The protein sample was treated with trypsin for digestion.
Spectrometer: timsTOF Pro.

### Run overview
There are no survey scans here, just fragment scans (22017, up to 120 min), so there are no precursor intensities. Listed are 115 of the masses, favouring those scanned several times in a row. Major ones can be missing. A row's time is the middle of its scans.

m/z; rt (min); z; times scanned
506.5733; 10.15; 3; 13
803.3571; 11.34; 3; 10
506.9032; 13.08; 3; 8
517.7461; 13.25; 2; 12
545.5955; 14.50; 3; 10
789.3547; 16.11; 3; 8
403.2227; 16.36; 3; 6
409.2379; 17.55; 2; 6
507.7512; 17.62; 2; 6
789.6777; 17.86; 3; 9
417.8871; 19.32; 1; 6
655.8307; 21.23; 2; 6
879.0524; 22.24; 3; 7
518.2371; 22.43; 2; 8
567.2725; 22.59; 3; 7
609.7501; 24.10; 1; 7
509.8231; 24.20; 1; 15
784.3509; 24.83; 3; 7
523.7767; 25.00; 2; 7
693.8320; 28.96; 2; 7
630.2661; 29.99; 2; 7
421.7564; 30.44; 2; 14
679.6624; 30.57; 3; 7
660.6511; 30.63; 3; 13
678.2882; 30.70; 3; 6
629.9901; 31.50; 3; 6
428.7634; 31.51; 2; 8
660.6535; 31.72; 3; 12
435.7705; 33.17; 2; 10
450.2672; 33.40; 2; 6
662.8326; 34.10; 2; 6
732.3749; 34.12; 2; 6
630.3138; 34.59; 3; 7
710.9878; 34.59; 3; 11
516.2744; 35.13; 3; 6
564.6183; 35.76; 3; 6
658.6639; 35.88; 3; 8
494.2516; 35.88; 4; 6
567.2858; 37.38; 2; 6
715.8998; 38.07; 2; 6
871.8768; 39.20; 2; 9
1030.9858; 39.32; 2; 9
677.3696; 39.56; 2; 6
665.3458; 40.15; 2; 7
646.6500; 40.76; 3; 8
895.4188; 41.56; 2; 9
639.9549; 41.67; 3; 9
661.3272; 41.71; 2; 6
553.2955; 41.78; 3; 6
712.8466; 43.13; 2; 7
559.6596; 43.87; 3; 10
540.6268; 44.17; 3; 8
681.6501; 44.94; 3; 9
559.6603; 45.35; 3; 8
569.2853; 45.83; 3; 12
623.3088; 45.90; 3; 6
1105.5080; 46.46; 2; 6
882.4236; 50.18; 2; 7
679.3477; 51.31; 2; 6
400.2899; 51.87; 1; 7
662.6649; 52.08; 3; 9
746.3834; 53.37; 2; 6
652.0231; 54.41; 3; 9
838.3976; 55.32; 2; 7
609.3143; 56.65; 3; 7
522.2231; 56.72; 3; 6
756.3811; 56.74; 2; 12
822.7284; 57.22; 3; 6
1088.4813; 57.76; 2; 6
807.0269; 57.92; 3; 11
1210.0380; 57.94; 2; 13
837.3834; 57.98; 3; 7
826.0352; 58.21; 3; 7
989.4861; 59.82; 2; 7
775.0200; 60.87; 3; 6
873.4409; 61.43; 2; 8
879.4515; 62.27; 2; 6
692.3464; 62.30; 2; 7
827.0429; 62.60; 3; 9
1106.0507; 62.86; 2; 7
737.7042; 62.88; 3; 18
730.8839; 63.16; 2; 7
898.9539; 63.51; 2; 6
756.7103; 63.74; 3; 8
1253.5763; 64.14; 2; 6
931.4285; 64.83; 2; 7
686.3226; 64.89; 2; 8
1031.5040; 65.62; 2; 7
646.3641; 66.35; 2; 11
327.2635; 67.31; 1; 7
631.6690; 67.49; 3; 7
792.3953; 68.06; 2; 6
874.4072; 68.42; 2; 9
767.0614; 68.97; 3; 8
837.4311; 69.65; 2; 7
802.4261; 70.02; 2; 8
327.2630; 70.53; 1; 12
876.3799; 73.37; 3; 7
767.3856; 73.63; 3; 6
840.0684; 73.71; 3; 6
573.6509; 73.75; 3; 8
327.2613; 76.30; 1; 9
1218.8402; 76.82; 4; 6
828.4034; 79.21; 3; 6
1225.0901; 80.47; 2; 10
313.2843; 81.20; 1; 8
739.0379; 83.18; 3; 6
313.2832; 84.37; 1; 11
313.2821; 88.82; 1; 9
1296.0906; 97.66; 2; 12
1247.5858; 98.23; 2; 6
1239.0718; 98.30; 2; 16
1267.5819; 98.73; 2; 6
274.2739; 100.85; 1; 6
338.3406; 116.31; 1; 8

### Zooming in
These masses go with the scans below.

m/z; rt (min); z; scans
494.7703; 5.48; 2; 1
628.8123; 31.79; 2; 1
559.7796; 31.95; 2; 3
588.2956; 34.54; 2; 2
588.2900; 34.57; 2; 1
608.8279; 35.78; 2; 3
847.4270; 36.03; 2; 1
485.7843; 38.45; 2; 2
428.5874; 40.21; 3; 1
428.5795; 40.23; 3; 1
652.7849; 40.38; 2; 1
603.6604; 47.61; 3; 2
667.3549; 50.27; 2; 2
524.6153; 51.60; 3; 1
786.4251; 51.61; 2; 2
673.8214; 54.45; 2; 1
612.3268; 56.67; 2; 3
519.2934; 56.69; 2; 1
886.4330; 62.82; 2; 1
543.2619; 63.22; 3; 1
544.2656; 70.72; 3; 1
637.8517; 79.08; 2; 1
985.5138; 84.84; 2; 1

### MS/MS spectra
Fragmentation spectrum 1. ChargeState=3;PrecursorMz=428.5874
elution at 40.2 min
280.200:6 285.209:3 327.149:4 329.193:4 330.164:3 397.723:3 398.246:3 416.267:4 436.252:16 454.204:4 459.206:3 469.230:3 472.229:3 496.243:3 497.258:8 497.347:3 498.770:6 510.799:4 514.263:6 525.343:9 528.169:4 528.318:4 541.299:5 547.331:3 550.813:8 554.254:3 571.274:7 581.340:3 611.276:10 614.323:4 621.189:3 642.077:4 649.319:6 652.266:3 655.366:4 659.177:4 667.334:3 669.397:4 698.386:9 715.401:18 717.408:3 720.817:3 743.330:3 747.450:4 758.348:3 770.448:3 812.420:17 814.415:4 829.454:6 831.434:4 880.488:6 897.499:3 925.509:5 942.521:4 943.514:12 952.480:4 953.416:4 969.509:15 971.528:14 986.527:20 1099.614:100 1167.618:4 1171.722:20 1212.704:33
Assignments: y3 +QLR = 416.267, y6 +EGI = 715.401, y7++ +R = 436.252, y8 +D = 986.527, y9 +I = 1099.614, y10 +I = 1212.704, b6 = 698.386, b9++ +GIQ = 498.770, y3-H2O = 398.246, y8-NH3 = 969.509, y9-H2O++ = 541.299, b3-H2O = 280.200
Leading candidate: AIIDREGIQLR (prob. 0.98)

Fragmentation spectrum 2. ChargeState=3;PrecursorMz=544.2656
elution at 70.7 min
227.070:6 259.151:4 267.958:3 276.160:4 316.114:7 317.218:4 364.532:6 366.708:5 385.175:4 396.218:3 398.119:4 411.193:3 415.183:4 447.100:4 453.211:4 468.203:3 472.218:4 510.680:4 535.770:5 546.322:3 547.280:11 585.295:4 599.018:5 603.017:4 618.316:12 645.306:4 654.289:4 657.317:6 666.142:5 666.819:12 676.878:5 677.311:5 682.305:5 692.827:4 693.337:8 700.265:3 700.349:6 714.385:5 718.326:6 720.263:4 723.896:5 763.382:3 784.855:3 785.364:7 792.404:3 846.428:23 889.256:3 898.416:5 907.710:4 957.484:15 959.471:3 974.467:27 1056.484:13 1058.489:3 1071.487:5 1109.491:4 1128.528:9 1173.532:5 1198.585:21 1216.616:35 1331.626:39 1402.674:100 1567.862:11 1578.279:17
Assignments: y2 +EK = 276.160, y4 +RD = 547.280, y5 +A = 618.316, y7 +DL = 846.428, y10 +EIQ = 1216.616, y11 +D = 1331.626, y12 +A = 1402.674, b4 = 415.183, b6 +EI = 657.317, b7 +Q = 785.364, y6-NH3 = 714.385, y9-NH3++ = 535.770, y10-H2O = 1198.585, y12-H2O++ = 692.827, y12-NH3++ = 693.337, int ADE = 316.114
Leading candidate: DLADEIQDLARDEK (prob. 0.99)

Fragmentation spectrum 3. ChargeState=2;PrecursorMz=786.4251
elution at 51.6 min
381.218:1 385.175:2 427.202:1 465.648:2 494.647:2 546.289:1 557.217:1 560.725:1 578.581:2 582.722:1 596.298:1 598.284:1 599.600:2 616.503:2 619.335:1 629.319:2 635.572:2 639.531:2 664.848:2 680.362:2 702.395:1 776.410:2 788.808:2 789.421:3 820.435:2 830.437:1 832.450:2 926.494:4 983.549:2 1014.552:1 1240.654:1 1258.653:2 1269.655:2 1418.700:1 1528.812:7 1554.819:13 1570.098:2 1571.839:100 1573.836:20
Assignments: y6 = 830.437, b6 = 629.319, b11 = 1269.655, y7-NH3 = 926.494, y10-NH3 = 1240.654, b4-NH3 = 385.175
Leading candidate: NVTSQVIEELRQR (prob. 0.90)

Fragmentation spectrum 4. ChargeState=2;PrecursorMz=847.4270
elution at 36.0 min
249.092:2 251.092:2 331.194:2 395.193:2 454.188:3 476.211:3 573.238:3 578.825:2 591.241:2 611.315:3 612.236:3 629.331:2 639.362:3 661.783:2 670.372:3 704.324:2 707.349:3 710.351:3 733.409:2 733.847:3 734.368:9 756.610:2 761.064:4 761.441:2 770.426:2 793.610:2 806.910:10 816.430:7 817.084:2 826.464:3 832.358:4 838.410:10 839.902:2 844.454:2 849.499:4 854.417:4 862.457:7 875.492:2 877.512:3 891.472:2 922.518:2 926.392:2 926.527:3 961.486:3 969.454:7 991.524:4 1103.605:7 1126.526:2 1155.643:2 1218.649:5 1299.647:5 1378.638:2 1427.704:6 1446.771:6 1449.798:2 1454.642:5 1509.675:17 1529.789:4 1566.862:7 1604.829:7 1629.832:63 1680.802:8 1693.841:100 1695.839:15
Assignments: y3 +TM[Oxidation]K = 395.193, y6 +PLE = 734.368, y7 +K = 862.457, y9 +LQ = 1103.605, y10 +D = 1218.649, b2 +M[Oxidation]T = 249.092, b4 +NL = 476.211, b5 +D = 591.241, b6 +L = 704.324, b11 = 1299.647, y3-CH4SO = 331.194, y6-CH4SO = 670.372, y7-H2O = 844.454, y8-CH4SO = 926.527, y13-NH3 = 1529.789, b5-H2O = 573.238, prec-H2O++ = 838.410, prec = 1693.841
Leading candidate: M[Oxidation]TNLDLQKPLETM[Oxidation]K (prob. 0.99)

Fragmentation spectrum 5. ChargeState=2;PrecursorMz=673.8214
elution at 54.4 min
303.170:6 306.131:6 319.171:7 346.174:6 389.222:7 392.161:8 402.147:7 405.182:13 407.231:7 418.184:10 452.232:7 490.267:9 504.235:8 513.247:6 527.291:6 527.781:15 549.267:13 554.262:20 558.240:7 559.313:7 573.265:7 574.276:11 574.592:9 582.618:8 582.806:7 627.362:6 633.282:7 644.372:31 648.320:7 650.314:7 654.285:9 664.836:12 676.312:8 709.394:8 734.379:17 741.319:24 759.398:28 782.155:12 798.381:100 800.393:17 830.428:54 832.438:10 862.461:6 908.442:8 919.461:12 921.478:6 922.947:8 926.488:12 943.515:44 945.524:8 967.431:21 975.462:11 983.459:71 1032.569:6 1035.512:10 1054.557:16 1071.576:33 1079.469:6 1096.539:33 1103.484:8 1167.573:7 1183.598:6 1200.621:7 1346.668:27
Assignments: y3 +YPK = 407.231, y4 +M[Oxidation] = 554.262, y6 +PF = 798.381, y8 +GQ = 983.459, y9 +I = 1096.539, y10 +S = 1183.598, b5 = 549.267, b9 = 1103.484, y4-CH4SO = 490.267, y8-CH4SO = 919.461, b3-H2O = 346.174, int PFM[Oxidation] = 392.161
Leading candidate: YSIGQPFM[Oxidation]YPK (prob. 0.99)

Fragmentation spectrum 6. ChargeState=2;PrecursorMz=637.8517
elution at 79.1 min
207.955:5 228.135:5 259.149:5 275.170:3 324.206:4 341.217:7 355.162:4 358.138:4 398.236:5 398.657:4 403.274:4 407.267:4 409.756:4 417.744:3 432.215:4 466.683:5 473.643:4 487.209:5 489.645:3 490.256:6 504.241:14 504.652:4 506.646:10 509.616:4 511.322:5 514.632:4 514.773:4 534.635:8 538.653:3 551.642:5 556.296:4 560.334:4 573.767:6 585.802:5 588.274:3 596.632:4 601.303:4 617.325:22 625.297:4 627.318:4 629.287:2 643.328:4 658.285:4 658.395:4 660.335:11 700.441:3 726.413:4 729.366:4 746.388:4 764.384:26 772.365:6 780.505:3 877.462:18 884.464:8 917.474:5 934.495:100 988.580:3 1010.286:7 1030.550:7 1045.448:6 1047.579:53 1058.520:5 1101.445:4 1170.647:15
Assignments: y5 = 617.325, y8 +FIG = 934.495, y9 +I = 1047.579, b2 +QV = 228.135, b3 +I = 341.217, b6 +FIG = 658.395, y8-NH3 = 917.474, y9-NH3 = 1030.550
Leading candidate: QVIFIGDIVDR (prob. 0.70)

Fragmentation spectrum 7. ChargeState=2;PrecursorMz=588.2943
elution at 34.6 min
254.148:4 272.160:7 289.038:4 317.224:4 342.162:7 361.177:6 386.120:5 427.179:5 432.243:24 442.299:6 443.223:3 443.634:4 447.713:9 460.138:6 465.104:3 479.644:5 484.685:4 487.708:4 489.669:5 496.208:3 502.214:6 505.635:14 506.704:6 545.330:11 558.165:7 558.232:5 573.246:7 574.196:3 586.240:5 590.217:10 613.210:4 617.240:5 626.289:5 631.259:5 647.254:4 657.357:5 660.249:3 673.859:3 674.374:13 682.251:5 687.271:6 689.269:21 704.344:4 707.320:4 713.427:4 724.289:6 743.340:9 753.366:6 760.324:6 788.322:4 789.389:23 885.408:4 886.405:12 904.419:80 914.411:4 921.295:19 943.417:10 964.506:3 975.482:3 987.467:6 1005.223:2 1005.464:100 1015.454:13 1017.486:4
Assignments: y3 +VAK = 317.224, y4 +D = 432.243, y5 +I = 545.330, y6 +E = 674.374, y7 +D = 789.389, y8 +D = 904.419, y9 +T = 1005.464, b2 +[Carbamidomethyl]-LT = 272.160, b4 +DD = 502.214, b5 +E = 631.259, y6-NH3 = 657.357, y8-H2O = 886.405, y9-H2O = 987.467, b2-H2O = 254.148
Leading candidate: [Carbamidomethyl]-LTDDEIDVAK (prob. 0.80)

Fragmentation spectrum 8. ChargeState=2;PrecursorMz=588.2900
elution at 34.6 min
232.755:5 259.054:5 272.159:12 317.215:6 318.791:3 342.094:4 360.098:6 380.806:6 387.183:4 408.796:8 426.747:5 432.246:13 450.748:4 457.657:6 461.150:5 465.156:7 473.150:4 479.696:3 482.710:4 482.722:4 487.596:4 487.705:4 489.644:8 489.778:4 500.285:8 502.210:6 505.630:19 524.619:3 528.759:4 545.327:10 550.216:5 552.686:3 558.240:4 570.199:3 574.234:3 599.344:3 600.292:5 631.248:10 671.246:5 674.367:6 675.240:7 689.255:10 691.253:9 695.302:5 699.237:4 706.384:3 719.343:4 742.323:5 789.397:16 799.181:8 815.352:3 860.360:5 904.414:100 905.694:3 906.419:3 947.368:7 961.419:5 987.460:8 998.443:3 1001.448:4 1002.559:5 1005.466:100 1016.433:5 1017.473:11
Assignments: y3 +VAK = 317.215, y4 +D = 432.246, y5 +I = 545.327, y6 +E = 674.367, y7 +D = 789.397, y8 +D = 904.414, y9 +T = 1005.466, b2 +[Carbamidomethyl]-LT = 272.159, b3 +D = 387.183, b4 +D = 502.210, b5 +E = 631.248, y9-H2O = 987.460, int DDE = 360.098, int TDDE = 461.150
Leading candidate: [Carbamidomethyl]-LTDDEIDVAK (prob. 0.85)

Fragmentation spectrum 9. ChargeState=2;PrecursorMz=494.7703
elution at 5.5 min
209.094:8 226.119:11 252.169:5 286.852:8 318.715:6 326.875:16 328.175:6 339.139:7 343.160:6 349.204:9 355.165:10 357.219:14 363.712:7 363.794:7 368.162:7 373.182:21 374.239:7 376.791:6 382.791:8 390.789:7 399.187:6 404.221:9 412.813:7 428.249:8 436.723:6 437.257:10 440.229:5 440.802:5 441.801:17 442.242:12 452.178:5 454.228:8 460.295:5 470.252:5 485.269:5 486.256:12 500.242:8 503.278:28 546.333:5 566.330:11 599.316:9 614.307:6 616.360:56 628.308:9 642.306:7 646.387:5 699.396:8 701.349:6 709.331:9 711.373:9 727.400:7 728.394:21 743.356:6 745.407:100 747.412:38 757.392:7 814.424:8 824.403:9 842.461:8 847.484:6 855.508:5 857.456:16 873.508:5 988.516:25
Assignments: y3 +QVK = 374.239, y4 +E = 503.278, y5 +I = 616.360, y6 +E = 745.407, y7 +K = 873.508, y7++ = 437.257, b4 = 486.256, b6 +EQ = 743.356, y3-NH3 = 357.219, y4-H2O = 485.269, y6-H2O = 727.400, y6-NH3 = 728.394, y7-H2O = 855.508, y7-H2O++ = 428.249, b2-H2O = 226.119, b3-H2O = 355.165, b7-H2O = 824.403
Leading candidate: DKEIEQVK (prob. 0.99)

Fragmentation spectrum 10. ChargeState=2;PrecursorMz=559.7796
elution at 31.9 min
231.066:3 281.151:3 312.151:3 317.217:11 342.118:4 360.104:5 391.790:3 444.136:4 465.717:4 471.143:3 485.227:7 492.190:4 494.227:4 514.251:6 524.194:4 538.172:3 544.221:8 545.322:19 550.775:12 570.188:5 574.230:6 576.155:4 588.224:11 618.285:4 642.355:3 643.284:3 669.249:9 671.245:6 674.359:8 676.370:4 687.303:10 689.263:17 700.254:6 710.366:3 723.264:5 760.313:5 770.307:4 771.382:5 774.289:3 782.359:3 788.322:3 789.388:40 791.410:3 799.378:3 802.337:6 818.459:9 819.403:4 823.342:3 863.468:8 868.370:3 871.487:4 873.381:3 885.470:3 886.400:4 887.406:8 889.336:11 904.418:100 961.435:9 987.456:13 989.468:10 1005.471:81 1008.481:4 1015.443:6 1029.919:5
Relative to scan 8, this peptide measures about 57.02 Da lighter. Shared peaks include scan 8's y3, y5, y6, y7, y8 and y9. Shifted by that mass: that scan's b5 to 574.230.
Assignments: y3 +VAK = 317.217, y5 +ID = 545.322, y6 +E = 674.359, y7 +D = 789.388, y8 +D = 904.418, y9 +T = 1005.471, b5 = 574.230, b6 +I = 687.303, b7 +D = 802.337, y7-H2O = 771.382, y8-H2O = 886.400, y8-NH3 = 887.406, y9-H2O = 987.456, y9-H2O++ = 494.227, b3-H2O = 312.151, prec-H2O++ = 550.775
Leading candidate: LTDDEIDVAK (prob. 0.99)

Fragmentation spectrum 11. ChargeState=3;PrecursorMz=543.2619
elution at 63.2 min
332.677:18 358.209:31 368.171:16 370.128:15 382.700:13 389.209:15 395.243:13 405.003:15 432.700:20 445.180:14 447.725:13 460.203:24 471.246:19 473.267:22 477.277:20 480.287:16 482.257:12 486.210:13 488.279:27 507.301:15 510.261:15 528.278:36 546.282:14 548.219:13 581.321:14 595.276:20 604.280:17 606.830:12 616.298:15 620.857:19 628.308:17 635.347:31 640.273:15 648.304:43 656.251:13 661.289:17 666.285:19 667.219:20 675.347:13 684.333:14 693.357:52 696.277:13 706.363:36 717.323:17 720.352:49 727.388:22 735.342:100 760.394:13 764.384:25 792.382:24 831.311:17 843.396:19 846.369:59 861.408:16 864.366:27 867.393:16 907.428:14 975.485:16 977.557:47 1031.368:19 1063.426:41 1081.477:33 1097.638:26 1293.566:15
Assignments: y4 = 389.209, y5 +V = 488.279, y6 +C[Carbamidomethyl] = 648.304, y7 +S = 735.342, y7++ = 368.171, y8 +E = 864.366, y8++ = 432.700, y13++ = 720.352, b5 = 546.282, b6 +F = 693.357, b7 +A = 764.384, y5-NH3 = 471.246, y7-H2O = 717.323, y8-H2O = 846.369, b5-H2O = 528.278, b6-H2O = 675.347, int PLF = 358.209, int C[Carbamidomethyl]VGQ = 445.180
Leading candidate: TSPLFFAESC[Carbamidomethyl]VGQGK (prob. 0.99)

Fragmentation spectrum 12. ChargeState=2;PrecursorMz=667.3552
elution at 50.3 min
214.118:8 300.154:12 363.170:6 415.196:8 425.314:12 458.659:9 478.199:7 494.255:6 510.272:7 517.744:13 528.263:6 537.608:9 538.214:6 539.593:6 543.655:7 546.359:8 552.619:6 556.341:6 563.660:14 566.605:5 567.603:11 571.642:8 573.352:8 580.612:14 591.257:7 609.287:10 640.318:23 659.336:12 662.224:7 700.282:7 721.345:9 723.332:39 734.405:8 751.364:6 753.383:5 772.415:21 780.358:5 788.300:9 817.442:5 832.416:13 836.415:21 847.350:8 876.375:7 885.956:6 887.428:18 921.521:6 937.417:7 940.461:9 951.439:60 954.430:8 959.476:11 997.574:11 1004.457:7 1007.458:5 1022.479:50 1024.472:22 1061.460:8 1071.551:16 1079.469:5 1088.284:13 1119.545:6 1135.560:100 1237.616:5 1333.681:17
Assignments: y5 = 609.287, y6 +N = 723.332, y7 +I = 836.415, y8 +D = 951.439, y9 +A = 1022.479, y10 +L = 1135.560, y6-CH4SO = 659.336, y7-CH4SO = 772.415, y9-H2O = 1004.457, int LAD = 300.154
Leading candidate: VVLADINDSM[Oxidation]LK (prob. 0.99)

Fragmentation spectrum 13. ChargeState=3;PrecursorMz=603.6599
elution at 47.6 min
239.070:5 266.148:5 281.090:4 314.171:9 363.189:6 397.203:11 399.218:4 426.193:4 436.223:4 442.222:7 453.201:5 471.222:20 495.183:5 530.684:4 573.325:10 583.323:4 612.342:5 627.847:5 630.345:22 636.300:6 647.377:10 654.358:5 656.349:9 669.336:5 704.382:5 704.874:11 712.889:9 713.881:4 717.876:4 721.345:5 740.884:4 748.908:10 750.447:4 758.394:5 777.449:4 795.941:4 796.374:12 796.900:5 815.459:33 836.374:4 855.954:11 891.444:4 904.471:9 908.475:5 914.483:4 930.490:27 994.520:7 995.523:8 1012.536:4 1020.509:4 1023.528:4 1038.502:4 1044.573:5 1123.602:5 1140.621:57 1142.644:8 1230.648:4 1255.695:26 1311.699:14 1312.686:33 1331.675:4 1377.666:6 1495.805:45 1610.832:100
Assignments: y3 +ESK = 363.189, y5 +PI = 573.325, y6 +G = 630.345, y8 +GK = 815.459, y9 +D = 930.490, y11 +PI = 1140.621, y12++ +N = 627.847, y13 +G = 1311.699, y13++ = 656.349, y14++ +L = 712.889, y15 +A = 1495.805, y16 +D = 1610.832, b3 +VVD = 314.171, b10 = 994.520, y6-H2O = 612.342, y11-NH3 = 1123.602, y14-NH3++ = 704.382, b10 M+1 = 995.523
Leading candidate: VVDALGNPIDGKGPIESK (prob. 0.99)

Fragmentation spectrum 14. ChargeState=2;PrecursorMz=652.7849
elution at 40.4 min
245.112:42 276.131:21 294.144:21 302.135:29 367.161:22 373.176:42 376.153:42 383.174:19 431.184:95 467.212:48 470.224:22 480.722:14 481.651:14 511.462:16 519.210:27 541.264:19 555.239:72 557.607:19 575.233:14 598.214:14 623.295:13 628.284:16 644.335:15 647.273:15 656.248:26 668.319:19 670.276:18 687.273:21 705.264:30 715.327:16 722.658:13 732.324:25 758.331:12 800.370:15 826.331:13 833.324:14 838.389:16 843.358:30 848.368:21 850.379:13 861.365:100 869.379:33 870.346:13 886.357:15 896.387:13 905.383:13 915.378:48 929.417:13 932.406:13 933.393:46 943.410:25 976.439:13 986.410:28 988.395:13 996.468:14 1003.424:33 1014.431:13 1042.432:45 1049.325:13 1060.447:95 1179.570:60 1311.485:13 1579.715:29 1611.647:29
Assignments: y2 +PE = 245.112, y3 +G = 302.135, y4 +A = 373.176, y8 = 800.370, y9 +E = 929.417, b3 +M[Oxidation]EV = 376.153, b6 +ELN = 732.324, b7 +E = 861.365, b8 +A = 932.406, b9 +A = 1003.424, b10 +G = 1060.447, y6-H2O = 555.239, y7-NH3 = 670.276, b6-CH4SO = 668.319, b7-H2O = 843.358, b8-NH3 = 915.378, b9-NH3 = 986.410, b10-CH4SO = 996.468, b10-H2O = 1042.432
Leading candidate: M[Oxidation]EVELNEAAGPE (prob. 0.99)

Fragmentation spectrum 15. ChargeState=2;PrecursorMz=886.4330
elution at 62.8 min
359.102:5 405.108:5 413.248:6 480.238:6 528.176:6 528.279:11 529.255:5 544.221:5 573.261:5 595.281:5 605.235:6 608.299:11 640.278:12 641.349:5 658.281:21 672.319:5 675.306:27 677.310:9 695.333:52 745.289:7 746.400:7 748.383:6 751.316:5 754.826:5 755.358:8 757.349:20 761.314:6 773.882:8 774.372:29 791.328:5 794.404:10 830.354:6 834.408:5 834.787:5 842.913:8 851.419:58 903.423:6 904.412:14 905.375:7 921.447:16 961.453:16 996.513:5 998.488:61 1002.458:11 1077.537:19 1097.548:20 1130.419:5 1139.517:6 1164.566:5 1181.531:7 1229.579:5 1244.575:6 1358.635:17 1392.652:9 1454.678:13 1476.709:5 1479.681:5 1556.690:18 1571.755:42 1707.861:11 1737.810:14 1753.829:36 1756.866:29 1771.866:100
Assignments: y4 = 480.238, y5 +Q = 608.299, y6 +S = 695.333, y7 +V = 794.404, y8 +G = 851.419, y9 +F = 998.488, y10 +V = 1097.548, y11 +M[Oxidation] = 1244.575, y12 +N = 1358.635, y14 +VN = 1571.755, y15++ +L = 842.913, b5 = 528.279, b6 +M[Oxidation] = 675.306, b7 +V = 774.372, b8 +F = 921.447, b10 +GV = 1077.537, b11 +S = 1164.566, y6-H2O = 677.310, y8-NH3 = 834.408, y13-H2O = 1454.678, b6-NH3 = 658.281, b7-NH3 = 757.349, b8-H2O = 903.423, b8-NH3 = 904.412, b9-NH3 = 961.453, b14-NH3 = 1479.681, prec = 1771.866
Leading candidate: SLVNNM[Oxidation]VFGVSQGFEK (prob. 0.99)

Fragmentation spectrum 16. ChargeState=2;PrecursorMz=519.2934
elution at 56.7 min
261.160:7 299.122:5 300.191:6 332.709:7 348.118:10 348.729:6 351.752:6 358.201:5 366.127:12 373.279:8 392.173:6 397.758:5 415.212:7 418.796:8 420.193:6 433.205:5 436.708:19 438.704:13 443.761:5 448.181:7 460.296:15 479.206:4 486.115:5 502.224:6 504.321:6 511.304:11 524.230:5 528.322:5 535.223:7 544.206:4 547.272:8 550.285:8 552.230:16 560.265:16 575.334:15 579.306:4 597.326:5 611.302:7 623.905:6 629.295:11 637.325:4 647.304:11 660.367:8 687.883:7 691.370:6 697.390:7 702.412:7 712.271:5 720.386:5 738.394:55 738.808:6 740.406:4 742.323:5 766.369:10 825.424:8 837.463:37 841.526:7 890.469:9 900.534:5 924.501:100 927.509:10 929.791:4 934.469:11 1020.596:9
Assignments: y3 +ILK = 373.279, y5 +DS = 575.334, y6 +Y = 738.394, y7 +V = 837.463, y8 +S = 924.501, b3 +ISV = 300.191, y6-H2O = 720.386, b5-H2O = 560.265, b6-H2O = 647.304, int YDS-H2O = 348.118, int YDS = 366.127
Leading candidate: ISVYDSILK (prob. 0.98)

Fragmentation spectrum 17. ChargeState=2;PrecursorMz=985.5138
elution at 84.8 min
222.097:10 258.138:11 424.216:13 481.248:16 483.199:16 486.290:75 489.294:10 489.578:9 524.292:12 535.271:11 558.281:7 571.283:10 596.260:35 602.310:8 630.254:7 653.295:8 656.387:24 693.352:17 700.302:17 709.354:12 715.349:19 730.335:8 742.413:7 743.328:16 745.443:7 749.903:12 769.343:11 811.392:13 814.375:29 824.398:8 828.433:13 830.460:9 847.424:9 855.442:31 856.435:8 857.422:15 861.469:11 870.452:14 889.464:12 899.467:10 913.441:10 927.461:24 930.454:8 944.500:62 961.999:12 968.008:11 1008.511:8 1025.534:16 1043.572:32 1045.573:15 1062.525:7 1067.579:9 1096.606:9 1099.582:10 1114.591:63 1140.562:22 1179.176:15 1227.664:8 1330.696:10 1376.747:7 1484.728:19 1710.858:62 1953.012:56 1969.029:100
Assignments: y4 = 486.290, y6 +AV = 656.387, y8 +SS = 830.460, y9 +N = 944.500, y10 +V = 1043.572, y11 +A = 1114.591, y12 +L = 1227.664, y16++ = 855.442, b3 +IFY = 424.216, b4 +G = 481.248, b5 +D = 596.260, b6 +F = 743.328, b7 +L = 856.435, b8 +A = 927.461, b10 +VN = 1140.562, b14 = 1484.728, y11-H2O = 1096.606, b9-H2O = 1008.511, a8 = 899.467
Leading candidate: IFYGDFLAVNSSAVPIEK (prob. 0.99)

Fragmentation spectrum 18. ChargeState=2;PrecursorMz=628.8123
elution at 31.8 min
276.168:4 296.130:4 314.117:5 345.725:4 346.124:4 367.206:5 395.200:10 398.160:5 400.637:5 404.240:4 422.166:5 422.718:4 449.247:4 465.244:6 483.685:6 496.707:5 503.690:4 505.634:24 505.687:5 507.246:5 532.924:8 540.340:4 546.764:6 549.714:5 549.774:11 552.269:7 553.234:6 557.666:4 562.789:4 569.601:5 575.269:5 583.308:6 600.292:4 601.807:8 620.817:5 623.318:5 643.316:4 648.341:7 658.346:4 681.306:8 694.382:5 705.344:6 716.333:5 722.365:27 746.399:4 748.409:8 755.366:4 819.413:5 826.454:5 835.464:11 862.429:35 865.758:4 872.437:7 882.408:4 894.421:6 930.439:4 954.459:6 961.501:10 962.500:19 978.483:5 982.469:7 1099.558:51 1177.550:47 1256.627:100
Assignments: y3 +C[Carbamidomethyl]DK = 422.166, y5 +LL = 648.341, y7 +DV = 862.429, y8 +V = 961.501, y9++ +H = 549.774, y10++ +T = 600.292, b3 +GTH = 296.130, b4 +V = 395.200, b7 +DVL = 722.365, b8 +L = 835.464, y7-H2O++ = 422.718, b10-H2O++ = 546.764, a4 = 367.206, a7 = 694.382, prec = 1256.627
Leading candidate: GTHVDVLLC[Carbamidomethyl]DK (prob. 0.98)

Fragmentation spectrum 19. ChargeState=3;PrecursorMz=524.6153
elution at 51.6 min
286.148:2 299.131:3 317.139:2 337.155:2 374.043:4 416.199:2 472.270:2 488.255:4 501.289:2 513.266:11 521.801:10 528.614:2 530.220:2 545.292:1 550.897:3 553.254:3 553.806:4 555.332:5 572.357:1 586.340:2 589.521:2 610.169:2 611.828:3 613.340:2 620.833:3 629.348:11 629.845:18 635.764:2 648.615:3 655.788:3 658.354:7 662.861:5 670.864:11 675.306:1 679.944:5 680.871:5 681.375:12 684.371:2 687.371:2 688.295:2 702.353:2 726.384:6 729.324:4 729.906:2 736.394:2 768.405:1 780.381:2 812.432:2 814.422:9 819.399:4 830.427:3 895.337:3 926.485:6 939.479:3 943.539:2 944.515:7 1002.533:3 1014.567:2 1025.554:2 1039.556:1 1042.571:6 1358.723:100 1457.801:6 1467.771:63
Assignments: y4 = 572.357, y7 +IEE = 943.539, y7++ = 472.270, y8++ +V = 521.801, y10++ +SQ = 629.348, y11 +T = 1358.723, y12 +V = 1457.801, y2-NH3 = 286.148, y4-NH3 = 555.332, y5-NH3 = 684.371, y6-H2O = 812.432, y8-NH3 = 1025.554, y10-NH3++ = 620.833, y11-H2O++ = 670.864
Leading candidate: NVTSQVIEELRQR (prob. 0.98)

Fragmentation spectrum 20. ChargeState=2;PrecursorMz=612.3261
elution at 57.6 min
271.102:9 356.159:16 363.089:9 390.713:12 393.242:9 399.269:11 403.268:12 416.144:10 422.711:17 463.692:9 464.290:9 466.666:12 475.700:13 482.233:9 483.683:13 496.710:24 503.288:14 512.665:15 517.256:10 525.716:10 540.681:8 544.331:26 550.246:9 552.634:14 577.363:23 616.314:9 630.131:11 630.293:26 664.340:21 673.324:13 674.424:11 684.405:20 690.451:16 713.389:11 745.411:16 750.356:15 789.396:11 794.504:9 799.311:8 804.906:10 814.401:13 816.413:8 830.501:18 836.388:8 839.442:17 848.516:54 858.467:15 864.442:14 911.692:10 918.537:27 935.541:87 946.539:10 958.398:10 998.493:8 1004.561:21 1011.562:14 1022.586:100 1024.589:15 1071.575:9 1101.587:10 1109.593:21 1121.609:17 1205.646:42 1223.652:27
Assignments: y3 +FVK = 393.242, y4 +A = 464.290, y5 +L = 577.363, y6 +I = 690.451, y8 +GT = 848.516, y9 +S = 935.541, y10 +S = 1022.586, y11 +S = 1109.593, y8-H2O = 830.501, y9-NH3 = 918.537, y10-H2O = 1004.561, y10-NH3++ = 503.288, b3-H2O = 271.102, b5-NH3 = 416.144, b9-NH3 = 814.401, prec = 1223.652
Leading candidate: NSSSGTILAFVK (prob. 0.99)

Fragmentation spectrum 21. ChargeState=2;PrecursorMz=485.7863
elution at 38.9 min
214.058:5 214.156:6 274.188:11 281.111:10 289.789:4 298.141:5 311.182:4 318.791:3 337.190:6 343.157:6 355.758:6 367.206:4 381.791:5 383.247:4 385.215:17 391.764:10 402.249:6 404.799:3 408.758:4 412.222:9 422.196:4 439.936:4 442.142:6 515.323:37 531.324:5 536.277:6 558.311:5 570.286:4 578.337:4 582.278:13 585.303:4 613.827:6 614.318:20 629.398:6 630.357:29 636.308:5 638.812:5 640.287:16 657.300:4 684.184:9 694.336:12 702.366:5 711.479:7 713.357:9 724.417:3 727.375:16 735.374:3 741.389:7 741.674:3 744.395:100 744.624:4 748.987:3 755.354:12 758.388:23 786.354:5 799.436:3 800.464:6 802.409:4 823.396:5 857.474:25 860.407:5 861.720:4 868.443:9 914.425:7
Assignments: y2 +VR = 274.188, y3 +Q = 402.249, y4 +L = 515.323, y5 +D = 630.357, y6 +N = 744.395, y7 +L = 857.474, y3-NH3 = 385.215, y6-NH3 = 727.375
Leading candidate: LLNDLQVR (prob. 0.99)

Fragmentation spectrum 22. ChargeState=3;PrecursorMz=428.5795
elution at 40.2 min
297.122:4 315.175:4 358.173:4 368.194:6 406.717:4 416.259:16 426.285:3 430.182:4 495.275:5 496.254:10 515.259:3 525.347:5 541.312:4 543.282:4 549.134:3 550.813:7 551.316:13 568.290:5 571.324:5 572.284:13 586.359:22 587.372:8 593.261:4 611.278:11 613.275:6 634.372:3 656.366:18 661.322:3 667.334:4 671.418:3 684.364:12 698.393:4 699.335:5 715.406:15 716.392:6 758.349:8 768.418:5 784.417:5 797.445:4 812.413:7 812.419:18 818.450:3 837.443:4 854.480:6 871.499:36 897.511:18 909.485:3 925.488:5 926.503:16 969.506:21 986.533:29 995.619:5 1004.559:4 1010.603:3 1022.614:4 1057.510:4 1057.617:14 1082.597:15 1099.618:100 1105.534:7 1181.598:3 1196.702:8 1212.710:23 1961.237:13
The same precursor as scan 1 and at about the same time. The peaks in common include that scan's b6, y3, y6, y8, y9 and y10.
Assignments: y3 +QLR = 416.259, y5 +GI = 586.359, y6 +E = 715.406, y7 +R = 871.499, y8 +D = 986.533, y9 +I = 1099.618, y10 +I = 1212.710, b6 = 698.393, y7-NH3 = 854.480, y8-NH3 = 969.506, y9-NH3 = 1082.597, y9-H2O++ = 541.312
Leading candidate: AIIDREGIQLR (prob. 0.99)

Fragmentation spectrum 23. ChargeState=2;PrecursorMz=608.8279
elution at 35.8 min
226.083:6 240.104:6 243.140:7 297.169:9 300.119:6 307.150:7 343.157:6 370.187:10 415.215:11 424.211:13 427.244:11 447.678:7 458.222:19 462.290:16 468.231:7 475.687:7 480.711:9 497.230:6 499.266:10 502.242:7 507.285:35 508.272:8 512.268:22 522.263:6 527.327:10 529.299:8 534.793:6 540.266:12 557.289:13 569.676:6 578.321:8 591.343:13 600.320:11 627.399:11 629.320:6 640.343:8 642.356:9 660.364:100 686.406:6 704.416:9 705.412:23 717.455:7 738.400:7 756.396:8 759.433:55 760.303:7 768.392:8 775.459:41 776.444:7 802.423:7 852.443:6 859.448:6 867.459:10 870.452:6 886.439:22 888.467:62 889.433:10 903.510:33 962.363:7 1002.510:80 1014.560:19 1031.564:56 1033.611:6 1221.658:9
Assignments: no assignments
Leading candidate: no confident match

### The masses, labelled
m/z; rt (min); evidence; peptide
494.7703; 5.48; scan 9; DKEIEQVK
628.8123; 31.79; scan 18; GTHVDVLLC[Carbamidomethyl]DK
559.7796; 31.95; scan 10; LTDDEIDVAK
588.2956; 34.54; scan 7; [Carbamidomethyl]-LTDDEIDVAK (uncertain)
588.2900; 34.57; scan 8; [Carbamidomethyl]-LTDDEIDVAK
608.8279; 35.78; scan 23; not assigned
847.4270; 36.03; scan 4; M[Oxidation]TNLDLQKPLETM[Oxidation]K
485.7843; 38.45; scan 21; LLNDLQVR
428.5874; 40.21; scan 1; AIIDREGIQLR
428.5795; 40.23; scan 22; AIIDREGIQLR
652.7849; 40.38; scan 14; M[Oxidation]EVELNEAAGPE
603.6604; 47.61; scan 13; VVDALGNPIDGKGPIESK
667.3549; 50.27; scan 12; VVLADINDSM[Oxidation]LK
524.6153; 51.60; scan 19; NVTSQVIEELRQR
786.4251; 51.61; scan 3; NVTSQVIEELRQR
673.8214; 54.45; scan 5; YSIGQPFM[Oxidation]YPK
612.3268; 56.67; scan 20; NSSSGTILAFVK
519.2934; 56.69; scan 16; ISVYDSILK
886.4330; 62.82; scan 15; SLVNNM[Oxidation]VFGVSQGFEK
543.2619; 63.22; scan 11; TSPLFFAESC[Carbamidomethyl]VGQGK
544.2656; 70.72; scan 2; DLADEIQDLARDEK
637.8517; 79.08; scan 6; QVIFIGDIVDR (uncertain)
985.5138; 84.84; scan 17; IFYGDFLAVNSSAVPIEK